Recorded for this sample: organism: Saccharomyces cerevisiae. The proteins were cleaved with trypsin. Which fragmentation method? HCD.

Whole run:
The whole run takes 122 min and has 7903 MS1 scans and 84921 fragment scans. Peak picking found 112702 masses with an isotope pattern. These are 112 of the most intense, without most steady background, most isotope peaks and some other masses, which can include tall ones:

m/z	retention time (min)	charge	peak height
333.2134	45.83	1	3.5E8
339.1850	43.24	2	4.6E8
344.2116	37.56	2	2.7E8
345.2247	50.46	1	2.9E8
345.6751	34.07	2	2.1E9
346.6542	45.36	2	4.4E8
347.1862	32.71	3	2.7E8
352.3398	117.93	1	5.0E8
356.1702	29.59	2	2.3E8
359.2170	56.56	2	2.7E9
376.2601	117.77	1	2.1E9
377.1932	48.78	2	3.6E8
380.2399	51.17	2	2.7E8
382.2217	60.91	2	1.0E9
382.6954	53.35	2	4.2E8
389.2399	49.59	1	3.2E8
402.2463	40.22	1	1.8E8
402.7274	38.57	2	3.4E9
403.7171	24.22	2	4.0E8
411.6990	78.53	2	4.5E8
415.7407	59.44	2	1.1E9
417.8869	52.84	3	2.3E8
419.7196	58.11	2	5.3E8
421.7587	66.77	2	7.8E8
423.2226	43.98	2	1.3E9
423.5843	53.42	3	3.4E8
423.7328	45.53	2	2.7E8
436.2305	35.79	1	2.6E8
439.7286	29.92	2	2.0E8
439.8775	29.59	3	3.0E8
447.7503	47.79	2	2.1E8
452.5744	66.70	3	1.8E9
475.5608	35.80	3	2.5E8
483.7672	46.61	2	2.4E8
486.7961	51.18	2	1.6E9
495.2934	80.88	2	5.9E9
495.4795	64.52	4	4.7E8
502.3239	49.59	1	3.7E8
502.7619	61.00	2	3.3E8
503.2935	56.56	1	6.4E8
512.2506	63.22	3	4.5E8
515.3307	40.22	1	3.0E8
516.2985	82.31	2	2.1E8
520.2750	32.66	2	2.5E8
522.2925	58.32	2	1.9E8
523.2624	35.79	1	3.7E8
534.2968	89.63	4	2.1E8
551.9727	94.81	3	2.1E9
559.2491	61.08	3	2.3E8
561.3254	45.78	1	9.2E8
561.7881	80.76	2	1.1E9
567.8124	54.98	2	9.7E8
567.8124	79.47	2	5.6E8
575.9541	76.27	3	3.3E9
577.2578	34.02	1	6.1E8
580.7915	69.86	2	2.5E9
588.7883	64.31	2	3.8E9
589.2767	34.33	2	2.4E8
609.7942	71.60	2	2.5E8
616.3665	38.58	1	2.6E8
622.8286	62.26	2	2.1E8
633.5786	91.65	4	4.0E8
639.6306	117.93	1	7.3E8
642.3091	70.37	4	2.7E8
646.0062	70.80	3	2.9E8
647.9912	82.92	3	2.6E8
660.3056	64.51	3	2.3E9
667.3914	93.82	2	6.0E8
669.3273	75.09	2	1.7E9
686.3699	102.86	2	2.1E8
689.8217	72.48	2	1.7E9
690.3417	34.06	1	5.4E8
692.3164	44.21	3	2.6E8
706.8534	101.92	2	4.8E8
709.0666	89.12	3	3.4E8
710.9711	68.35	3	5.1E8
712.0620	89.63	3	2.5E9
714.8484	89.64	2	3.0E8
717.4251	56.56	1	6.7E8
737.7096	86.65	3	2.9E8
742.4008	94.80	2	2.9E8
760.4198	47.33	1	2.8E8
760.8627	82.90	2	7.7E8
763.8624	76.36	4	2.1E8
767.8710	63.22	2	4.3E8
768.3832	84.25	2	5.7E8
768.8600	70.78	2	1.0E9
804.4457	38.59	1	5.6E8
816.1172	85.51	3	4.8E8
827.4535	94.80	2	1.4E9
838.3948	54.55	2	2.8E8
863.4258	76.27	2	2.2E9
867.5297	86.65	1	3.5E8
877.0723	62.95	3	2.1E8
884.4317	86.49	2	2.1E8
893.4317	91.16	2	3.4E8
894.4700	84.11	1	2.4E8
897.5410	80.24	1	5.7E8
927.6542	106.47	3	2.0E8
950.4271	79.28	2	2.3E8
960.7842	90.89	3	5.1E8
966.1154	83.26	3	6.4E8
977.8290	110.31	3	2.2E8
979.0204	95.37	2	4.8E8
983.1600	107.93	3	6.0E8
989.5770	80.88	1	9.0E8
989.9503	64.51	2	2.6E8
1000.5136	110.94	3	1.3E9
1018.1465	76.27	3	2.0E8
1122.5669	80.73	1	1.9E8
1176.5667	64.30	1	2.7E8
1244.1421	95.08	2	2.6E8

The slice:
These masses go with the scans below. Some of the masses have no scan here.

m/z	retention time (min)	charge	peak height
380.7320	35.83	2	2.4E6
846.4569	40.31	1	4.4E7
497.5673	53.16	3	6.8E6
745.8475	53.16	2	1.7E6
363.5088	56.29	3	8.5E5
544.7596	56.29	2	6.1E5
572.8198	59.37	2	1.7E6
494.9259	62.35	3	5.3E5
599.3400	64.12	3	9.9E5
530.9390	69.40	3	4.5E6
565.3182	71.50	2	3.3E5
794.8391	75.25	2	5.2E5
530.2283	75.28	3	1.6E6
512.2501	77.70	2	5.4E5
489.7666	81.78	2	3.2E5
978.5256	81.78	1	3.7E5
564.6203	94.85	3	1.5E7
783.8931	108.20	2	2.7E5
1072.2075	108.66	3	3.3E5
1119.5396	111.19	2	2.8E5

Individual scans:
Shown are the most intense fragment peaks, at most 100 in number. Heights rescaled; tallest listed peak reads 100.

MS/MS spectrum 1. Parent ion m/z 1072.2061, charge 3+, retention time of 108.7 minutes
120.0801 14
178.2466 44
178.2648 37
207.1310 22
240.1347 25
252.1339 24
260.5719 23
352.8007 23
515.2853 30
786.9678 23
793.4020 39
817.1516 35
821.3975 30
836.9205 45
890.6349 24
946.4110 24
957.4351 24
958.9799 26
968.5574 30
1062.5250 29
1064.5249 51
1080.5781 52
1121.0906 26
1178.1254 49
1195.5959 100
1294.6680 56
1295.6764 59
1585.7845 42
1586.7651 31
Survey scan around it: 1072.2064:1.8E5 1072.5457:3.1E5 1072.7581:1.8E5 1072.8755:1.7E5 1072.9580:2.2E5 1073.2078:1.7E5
Identified fragments:
120.0801: immonium F
207.1310: y(4)-NH3^2
240.1347: b(2)
793.4020: y(15)^2
836.9205: y(16)^2
957.4351: b(9)-NH3
1080.5781: y(10)
1121.0906: y(21)^2
1195.5959: y(11)
1294.6680: y(12)
1295.6764: y(12) iso1
1585.7845: y(15)
Likeliest peptide: (pyro)-QKTDGNSFLINLIDSPGHVDFSSEVTAALR
Conf.: 90%

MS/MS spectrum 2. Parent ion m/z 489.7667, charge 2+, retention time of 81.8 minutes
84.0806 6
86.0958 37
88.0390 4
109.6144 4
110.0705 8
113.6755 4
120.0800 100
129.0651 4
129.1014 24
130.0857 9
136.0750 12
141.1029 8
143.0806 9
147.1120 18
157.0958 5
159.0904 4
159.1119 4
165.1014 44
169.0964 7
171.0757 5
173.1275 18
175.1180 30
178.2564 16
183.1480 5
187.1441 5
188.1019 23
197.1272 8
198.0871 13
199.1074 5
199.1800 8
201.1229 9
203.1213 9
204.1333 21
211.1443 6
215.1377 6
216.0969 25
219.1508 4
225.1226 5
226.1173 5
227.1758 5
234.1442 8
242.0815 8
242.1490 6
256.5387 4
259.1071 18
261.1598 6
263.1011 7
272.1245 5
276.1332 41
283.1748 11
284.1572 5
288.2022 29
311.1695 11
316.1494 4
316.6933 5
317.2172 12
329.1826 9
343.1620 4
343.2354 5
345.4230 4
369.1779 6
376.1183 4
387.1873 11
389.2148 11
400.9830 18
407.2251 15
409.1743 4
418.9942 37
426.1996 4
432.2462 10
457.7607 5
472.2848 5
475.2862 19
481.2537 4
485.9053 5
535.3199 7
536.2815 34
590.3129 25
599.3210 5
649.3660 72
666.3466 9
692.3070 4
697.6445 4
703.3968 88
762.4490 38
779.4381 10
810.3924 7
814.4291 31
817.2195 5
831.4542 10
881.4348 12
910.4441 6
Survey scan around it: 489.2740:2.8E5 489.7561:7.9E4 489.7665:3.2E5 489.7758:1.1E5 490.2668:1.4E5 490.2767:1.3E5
Identified fragments:
84.0806: immonium K-NH3
86.0958: immonium L/I
88.0390: immonium D
120.0800: immonium F
129.1014: y(1)-H2O
130.0857: y(1)-NH3
147.1120: y(1)
204.1333: y(2)
242.1490: internal-ALG
259.1071: b(2)-NH3
276.1332: b(2)
316.1494: internal-LDS
317.2172: y(3)
329.1826: internal-SALG
387.1873: internal-LDSA
389.2148: b(3)
407.2251: y(8)-H2O^2
475.2862: y(5)
481.2537: precursor-NH3^2
590.3129: y(6)
703.3968: y(7)
814.4291: y(8)-NH3
831.4542: y(8)
Likeliest peptide: FQLDSALGK
Conf.: 99%

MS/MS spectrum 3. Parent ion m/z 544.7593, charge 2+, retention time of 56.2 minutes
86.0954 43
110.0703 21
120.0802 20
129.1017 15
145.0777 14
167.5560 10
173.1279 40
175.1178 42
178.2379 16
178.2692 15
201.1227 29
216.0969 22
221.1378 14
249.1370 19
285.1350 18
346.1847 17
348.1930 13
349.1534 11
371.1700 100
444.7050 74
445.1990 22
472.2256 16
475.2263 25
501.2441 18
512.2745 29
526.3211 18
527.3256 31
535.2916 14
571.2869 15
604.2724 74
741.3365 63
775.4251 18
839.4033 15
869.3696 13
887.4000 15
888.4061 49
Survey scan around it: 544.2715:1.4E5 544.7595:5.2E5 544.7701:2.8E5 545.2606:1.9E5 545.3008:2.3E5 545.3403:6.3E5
Identified fragments:
86.0954: immonium L/I
110.0703: immonium H
120.0802: immonium F
173.1279: a(2)
175.1178: y(1)
201.1227: b(2)
285.1350: internal-FH
346.1847: y(3)
348.1930: b(3)
371.1700: y(6)^2
444.7050: y(7)^2
475.2263: y(4)
501.2441: y(8)^2
604.2724: y(5)
741.3365: y(6)
888.4061: y(7)
Likeliest peptide: SLFHEEGNR
Conf.: 99%

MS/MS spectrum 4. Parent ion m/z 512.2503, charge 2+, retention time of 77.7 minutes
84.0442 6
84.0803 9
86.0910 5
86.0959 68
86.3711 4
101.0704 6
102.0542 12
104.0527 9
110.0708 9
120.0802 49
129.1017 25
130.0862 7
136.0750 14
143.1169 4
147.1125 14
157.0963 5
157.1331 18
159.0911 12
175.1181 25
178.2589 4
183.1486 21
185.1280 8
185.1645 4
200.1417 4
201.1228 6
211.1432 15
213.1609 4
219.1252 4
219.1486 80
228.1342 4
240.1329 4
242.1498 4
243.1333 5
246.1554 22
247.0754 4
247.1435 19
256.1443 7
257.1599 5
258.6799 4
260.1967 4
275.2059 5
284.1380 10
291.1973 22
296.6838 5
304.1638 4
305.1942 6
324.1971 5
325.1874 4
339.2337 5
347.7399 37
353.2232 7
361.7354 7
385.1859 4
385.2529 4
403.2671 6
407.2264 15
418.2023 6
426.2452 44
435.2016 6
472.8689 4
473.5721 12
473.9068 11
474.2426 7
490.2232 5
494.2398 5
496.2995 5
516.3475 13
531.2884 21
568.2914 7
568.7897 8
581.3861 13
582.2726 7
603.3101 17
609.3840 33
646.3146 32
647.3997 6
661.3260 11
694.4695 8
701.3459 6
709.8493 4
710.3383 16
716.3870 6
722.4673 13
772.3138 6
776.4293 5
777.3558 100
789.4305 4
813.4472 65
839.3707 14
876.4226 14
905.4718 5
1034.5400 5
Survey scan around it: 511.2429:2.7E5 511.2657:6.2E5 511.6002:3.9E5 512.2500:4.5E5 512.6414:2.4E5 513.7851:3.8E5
Identified fragments:
84.0442: immonium E-H2O
86.0959: immonium L/I
101.0704: immonium Q
102.0542: immonium E
104.0527: immonium M
120.0802: immonium F
157.1331: a(2)
175.1181: y(1)
185.1280: b(2)
304.1638: y(2)
435.2016: y(3)
582.2726: y(4)
710.3383: y(5)
839.3707: y(6)
Likeliest peptide: ALEQFMER
Conf.: 99%
Apparently also in the isolation window: LPWTEEEMIQKK [z=3] - y(1) 147.1125, b(2) 211.1432, y(2) 275.2059, y(3) 403.2671, y(4) 516.3475, y(6) 776.4293, y(7) 905.4718

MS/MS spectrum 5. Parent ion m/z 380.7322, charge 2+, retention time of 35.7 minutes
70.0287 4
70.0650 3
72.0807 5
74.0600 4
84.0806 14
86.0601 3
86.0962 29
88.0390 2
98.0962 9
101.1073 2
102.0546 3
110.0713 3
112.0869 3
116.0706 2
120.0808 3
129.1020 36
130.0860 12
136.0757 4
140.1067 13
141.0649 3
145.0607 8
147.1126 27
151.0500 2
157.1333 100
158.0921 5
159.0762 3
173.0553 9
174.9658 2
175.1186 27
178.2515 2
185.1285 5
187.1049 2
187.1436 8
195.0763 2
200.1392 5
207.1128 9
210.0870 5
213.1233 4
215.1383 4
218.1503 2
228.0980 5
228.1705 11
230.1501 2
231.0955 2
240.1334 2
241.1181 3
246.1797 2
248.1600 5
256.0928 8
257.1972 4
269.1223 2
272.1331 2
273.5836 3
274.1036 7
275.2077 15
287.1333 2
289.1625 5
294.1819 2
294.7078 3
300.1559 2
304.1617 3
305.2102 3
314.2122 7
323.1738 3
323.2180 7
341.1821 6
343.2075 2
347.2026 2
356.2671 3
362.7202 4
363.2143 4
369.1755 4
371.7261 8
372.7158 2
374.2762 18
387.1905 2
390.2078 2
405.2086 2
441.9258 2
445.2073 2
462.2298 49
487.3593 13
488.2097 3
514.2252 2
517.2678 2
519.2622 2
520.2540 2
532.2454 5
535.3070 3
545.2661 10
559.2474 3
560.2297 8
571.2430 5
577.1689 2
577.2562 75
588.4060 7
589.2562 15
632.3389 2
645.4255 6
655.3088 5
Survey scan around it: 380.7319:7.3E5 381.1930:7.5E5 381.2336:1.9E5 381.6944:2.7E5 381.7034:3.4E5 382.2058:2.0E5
Identified fragments:
72.0807: immonium V
74.0600: immonium T
84.0806: immonium K-NH3
86.0962: immonium L/I
88.0390: a(1)
101.1073: immonium K
129.1020: y(1)-H2O
130.0860: y(1)-NH3
145.0607: a(2)
147.1126: y(1)
173.0553: b(2)
256.0928: b(3)-H2O
257.1972: y(2)-H2O
274.1036: b(3)
275.2077: y(2)
294.7078: y(5)^2
314.2122: y(6)-H2O^2
323.2180: y(6)^2
356.2671: y(3)-H2O
369.1755: b(4)-H2O
371.7261: precursor-H2O^2
374.2762: y(3)
387.1905: b(4)
487.3593: y(4)
588.4060: y(5)
645.4255: y(6)
Likeliest peptide: N(deam)GTIVKK
Conf.: 99%

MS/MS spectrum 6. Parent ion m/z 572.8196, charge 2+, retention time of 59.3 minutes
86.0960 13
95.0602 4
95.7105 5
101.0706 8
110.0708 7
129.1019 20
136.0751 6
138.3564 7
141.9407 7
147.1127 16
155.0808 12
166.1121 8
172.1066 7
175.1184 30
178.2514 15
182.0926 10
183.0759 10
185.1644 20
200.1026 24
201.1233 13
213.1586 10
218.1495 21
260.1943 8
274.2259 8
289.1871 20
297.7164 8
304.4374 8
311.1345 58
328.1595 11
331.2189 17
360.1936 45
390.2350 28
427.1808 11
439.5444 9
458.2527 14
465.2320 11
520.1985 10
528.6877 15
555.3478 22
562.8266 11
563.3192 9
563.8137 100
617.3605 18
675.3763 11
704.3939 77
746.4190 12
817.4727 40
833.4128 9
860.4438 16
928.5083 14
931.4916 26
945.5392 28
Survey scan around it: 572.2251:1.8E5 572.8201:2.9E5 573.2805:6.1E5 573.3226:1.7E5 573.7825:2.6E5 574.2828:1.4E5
Identified fragments:
86.0960: immonium L/I
101.0706: a(1)
129.1019: y(1)-H2O
147.1127: y(1)
172.1066: a(2)
182.0926: b(2)-H2O
183.0759: b(2)-NH3
200.1026: b(2)
201.1233: y(2)-NH3
218.1495: y(2)
289.1871: y(3)
311.1345: b(3)-NH3
328.1595: b(3)
390.2350: y(4)
563.8137: precursor-H2O^2
617.3605: y(6)
704.3939: y(7)
817.4727: y(8)
928.5083: y(9)-NH3
945.5392: y(9)
Likeliest peptide: QAQISNITAAK
Conf.: 99%

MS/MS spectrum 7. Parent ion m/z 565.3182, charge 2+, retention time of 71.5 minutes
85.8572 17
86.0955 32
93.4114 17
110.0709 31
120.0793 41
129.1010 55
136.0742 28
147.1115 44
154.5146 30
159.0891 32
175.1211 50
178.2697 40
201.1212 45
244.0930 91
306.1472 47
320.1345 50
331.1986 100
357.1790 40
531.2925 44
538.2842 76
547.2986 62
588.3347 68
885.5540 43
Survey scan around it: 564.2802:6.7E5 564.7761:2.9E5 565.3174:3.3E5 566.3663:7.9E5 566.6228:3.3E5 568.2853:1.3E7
Identified fragments:
86.0955: immonium L/I
129.1010: y(1)-H2O
147.1115: y(1)
244.0930: b(2)
331.1986: y(3)
357.1790: b(3)
588.3347: y(6)
885.5540: y(9)
Likeliest peptide: DQIALGVTPSK via the M+1 peak
Conf.: 50%
Alternative assignments: DQLALGVTPSK via the M+1 peak (prob. 50%)
These differ only by I and L, which have the same mass.

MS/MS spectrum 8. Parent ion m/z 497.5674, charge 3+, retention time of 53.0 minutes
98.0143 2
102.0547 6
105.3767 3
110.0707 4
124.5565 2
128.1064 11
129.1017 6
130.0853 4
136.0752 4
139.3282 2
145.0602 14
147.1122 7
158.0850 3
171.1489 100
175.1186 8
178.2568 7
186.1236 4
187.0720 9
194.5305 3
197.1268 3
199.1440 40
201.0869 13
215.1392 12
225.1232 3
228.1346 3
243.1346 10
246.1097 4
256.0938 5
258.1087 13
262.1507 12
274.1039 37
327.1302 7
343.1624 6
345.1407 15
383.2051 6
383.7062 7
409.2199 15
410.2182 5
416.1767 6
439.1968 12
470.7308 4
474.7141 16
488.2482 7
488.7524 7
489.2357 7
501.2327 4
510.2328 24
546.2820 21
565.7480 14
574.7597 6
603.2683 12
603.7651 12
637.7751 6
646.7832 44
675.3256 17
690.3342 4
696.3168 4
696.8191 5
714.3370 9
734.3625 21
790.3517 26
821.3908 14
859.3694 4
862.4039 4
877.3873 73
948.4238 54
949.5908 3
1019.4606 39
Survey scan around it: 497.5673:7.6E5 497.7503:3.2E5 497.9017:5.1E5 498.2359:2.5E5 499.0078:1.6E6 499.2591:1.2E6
Identified fragments:
102.0547: immonium E
110.0707: immonium H
145.0602: internal-SG
171.1489: a(2)
175.1186: y(1)
187.0720: internal-GE
199.1440: b(2)
201.0869: internal-EA
256.0938: internal-SGE-H2O
258.1087: internal-GEA
262.1507: y(2)
274.1039: internal-SGE
345.1407: internal-SGEA
409.2199: y(3)
439.1968: y(7)^2
474.7141: y(8)^2
501.2327: y(9)-H2O^2
510.2328: y(9)^2
546.2820: y(4)
565.7480: y(10)-H2O^2
574.7597: y(10)^2
603.2683: y(11)^2
603.7651: y(11)^2 iso1
637.7751: y(12)-H2O^2
646.7832: y(12)^2
675.3256: y(5)
696.3168: y(13)^2
696.8191: y(13)^2 iso1
790.3517: y(6)
859.3694: y(7)-H2O
877.3873: y(7)
948.4238: y(8)
1019.4606: y(9)
Likeliest peptide: VVSGEAASDEHFSR
Conf.: 99%

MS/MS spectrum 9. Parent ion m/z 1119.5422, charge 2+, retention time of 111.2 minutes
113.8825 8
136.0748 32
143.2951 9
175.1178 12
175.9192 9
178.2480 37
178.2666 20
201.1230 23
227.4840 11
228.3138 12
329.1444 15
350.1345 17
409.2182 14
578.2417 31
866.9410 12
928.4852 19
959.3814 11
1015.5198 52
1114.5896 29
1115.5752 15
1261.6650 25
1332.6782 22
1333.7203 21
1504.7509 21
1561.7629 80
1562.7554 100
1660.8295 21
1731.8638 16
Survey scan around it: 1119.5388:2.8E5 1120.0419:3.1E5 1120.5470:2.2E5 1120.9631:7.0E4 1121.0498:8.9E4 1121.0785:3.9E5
Identified fragments:
136.0748: immonium Y
175.1178: y(1)
201.1230: a(2)
329.1444: internal-VGGD
350.1345: internal-YDA
409.2182: y(3)
578.2417: b(5)
928.4852: y(8)
1015.5198: y(9)
1114.5896: y(10)
1261.6650: y(11)
1332.6782: y(12)
1504.7509: y(14)
1561.7629: y(15)
1562.7554: y(15) iso1
1660.8295: y(16)
1731.8638: y(17)
Likeliest peptide: DLYDAVGGDAFVSYGLSVFSR
Conf.: 99%

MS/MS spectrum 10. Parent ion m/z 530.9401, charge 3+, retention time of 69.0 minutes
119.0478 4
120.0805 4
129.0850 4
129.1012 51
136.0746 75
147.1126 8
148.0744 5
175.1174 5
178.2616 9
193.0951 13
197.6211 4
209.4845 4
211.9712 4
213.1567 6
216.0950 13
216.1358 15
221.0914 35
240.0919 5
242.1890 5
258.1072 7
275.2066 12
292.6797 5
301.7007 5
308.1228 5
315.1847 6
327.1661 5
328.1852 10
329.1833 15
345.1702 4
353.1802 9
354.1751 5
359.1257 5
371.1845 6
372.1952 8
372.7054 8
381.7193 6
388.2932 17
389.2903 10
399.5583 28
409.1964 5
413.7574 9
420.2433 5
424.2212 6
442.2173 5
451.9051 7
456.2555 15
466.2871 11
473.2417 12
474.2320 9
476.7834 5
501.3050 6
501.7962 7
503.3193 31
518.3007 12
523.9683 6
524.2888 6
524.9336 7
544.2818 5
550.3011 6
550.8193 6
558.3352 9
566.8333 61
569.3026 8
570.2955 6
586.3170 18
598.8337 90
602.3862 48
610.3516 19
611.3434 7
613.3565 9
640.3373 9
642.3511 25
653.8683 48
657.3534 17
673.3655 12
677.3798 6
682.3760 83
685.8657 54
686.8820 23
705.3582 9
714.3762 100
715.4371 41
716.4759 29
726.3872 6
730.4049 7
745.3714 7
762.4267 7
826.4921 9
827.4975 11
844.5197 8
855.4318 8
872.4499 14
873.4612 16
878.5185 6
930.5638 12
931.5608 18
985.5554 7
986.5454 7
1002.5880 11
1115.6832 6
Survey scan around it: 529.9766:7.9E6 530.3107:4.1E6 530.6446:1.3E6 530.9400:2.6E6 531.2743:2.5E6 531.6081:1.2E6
Identified fragments:
136.0746: immonium Y
175.1174: y(1)
193.0951: a(2)
221.0914: b(2)
308.1228: b(3)
420.2433: y(7)^2
456.2555: y(4)
476.7834: y(8)^2
524.9336: precursor-H2O^3
550.3011: y(9)^2
566.8333: y(10)-CH4SO^2
598.8337: y(10)^2
610.3516: y(11)-CH4SO^2
642.3511: y(11)^2
682.3760: y(13)-CH4SO^2
685.8657: y(12)^2
705.3582: y(13)-H2O^2
714.3762: y(13)^2
Likeliest peptide: YGSSPM(ox)INLRPPSR
Conf.: 99%

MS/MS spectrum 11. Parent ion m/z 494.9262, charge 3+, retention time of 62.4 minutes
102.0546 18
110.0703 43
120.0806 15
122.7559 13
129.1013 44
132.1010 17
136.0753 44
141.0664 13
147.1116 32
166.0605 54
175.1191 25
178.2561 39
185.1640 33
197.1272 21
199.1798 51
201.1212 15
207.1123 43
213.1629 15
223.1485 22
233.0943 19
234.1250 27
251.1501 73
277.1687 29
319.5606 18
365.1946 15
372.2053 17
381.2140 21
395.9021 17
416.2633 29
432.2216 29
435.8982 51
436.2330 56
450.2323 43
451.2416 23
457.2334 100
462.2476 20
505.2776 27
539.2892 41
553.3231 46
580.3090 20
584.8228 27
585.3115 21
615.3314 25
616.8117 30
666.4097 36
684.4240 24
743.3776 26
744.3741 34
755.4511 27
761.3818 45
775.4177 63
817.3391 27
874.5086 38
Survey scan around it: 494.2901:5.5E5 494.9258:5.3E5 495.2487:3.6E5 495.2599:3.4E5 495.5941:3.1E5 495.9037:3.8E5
Identified fragments:
110.0703: immonium H
120.0806: immonium F
175.1191: y(1)
251.1501: b(2)
277.1687: y(4)^2
416.2633: y(3)
436.2330: b(4)
457.2334: y(11)^3
553.3231: y(4)
616.8117: y(10)^2
666.4097: y(5)
Likeliest peptide: IHGQSFM(ox)LHQIR
Conf.: 99%

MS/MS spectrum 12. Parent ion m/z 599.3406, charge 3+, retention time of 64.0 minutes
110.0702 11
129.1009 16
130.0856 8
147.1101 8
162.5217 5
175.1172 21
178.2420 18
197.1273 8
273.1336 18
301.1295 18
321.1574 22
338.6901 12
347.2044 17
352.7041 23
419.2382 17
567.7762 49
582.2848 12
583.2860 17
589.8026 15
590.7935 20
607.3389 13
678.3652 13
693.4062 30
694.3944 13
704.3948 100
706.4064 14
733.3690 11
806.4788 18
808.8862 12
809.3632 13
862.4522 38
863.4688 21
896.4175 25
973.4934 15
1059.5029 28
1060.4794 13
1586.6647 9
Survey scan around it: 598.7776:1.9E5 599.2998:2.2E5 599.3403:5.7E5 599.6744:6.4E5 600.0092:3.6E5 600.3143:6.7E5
Identified fragments:
110.0702: immonium H
129.1009: y(1)-H2O
130.0856: y(1)-NH3
147.1101: y(1)
338.6901: b(6)-NH3^2
347.2044: b(6)^2
352.7041: y(6)^2
607.3389: y(5)
678.3652: b(13)-H2O^2
693.4062: b(6)
704.3948: y(6)
806.4788: b(7)
862.4522: y(8)
973.4934: y(9)-NH3
Likeliest peptide: KHVTVQIQSAPPSYIK
Conf.: 90%

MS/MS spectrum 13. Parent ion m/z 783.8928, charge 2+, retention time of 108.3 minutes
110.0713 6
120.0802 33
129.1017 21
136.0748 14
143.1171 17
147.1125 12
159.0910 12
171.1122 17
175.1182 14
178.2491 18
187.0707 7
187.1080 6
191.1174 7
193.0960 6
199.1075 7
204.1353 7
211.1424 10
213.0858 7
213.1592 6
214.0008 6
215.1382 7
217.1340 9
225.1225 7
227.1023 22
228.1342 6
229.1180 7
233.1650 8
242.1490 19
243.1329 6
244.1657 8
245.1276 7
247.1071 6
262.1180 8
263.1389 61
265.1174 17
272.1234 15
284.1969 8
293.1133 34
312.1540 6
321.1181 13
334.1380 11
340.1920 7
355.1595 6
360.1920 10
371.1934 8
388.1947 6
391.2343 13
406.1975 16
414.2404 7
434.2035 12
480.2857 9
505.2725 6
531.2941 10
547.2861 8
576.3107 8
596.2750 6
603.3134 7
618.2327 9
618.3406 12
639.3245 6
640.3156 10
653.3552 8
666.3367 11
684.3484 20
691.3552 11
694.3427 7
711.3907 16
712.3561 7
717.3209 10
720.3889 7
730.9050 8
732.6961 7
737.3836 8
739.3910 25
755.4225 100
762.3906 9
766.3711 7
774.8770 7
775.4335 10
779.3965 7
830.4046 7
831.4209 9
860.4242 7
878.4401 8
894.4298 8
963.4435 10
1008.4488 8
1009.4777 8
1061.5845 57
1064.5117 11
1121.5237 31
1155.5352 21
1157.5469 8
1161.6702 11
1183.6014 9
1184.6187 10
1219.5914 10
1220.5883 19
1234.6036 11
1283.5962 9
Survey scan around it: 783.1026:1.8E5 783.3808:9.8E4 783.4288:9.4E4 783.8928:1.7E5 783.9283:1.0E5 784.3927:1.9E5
Identified fragments:
120.0802: immonium F
143.1171: a(2)
159.0910: immonium W
171.1122: b(2)
245.1276: y(2)-H2O
263.1389: y(2)
284.1969: b(3)
391.2343: y(3)
576.3107: y(5)
762.3906: y(6)
774.8770: precursor-H2O^2
1008.4488: y(8)
1155.5352: y(9)
1283.5962: y(10)
Likeliest peptide: GILQFDMWNAKPF
Conf.: 99%

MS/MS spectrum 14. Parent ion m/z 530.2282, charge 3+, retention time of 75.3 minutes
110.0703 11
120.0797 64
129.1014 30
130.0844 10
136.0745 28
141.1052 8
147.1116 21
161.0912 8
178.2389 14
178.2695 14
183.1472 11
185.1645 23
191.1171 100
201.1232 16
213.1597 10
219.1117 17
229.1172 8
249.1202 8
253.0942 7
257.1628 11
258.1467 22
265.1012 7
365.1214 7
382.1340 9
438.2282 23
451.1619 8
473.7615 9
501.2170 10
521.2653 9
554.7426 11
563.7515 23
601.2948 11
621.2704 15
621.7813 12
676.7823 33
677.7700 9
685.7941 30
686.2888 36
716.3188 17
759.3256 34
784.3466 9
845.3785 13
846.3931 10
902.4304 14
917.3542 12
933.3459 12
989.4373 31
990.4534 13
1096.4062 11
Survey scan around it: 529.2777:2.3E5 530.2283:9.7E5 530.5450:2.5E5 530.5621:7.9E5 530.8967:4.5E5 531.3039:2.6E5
Identified fragments:
110.0703: immonium H
120.0797: immonium F
129.1014: y(1)-H2O
130.0844: y(1)-NH3
136.0745: immonium Y
147.1116: y(1)
191.1171: a(2)
219.1117: b(2)
253.0942: internal-DH
258.1467: y(2)-NH3
382.1340: internal-EDH
438.2282: y(3)
554.7426: y(8)-H2O^2
563.7515: y(8)^2
601.2948: y(4)
621.2704: y(9)^2
676.7823: y(10)-H2O^2
685.7941: y(10)^2
716.3188: y(5)
759.3256: y(11)^2
989.4373: y(7)
Likeliest peptide: AFEDHSWDYYQK
Conf.: 99%

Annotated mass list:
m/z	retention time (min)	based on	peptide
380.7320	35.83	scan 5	N(deam)GTIVKK
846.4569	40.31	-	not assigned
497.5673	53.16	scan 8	VVSGEAASDEHFSR
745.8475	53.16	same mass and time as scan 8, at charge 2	VVSGEAASDEHFSR
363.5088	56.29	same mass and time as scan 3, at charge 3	SLFHEEGNR
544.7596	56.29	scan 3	SLFHEEGNR
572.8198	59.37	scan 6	QAQISNITAAK
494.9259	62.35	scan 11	IHGQSFM(ox)LHQIR
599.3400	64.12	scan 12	KHVTVQIQSAPPSYIK
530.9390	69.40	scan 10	YGSSPM(ox)INLRPPSR
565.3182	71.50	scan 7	DQIALGVTPSK via the M+1 peak (I or L uncertain)
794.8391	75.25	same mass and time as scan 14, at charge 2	AFEDHSWDYYQK
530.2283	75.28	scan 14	AFEDHSWDYYQK
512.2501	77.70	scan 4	ALEQFMER
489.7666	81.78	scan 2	FQLDSALGK
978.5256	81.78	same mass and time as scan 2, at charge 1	FQLDSALGK
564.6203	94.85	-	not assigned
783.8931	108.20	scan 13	GILQFDMWNAKPF
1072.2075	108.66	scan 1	(pyro)-QKTDGNSFLINLIDSPGHVDFSSEVTAALR
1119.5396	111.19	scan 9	DLYDAVGGDAFVSYGLSVFSR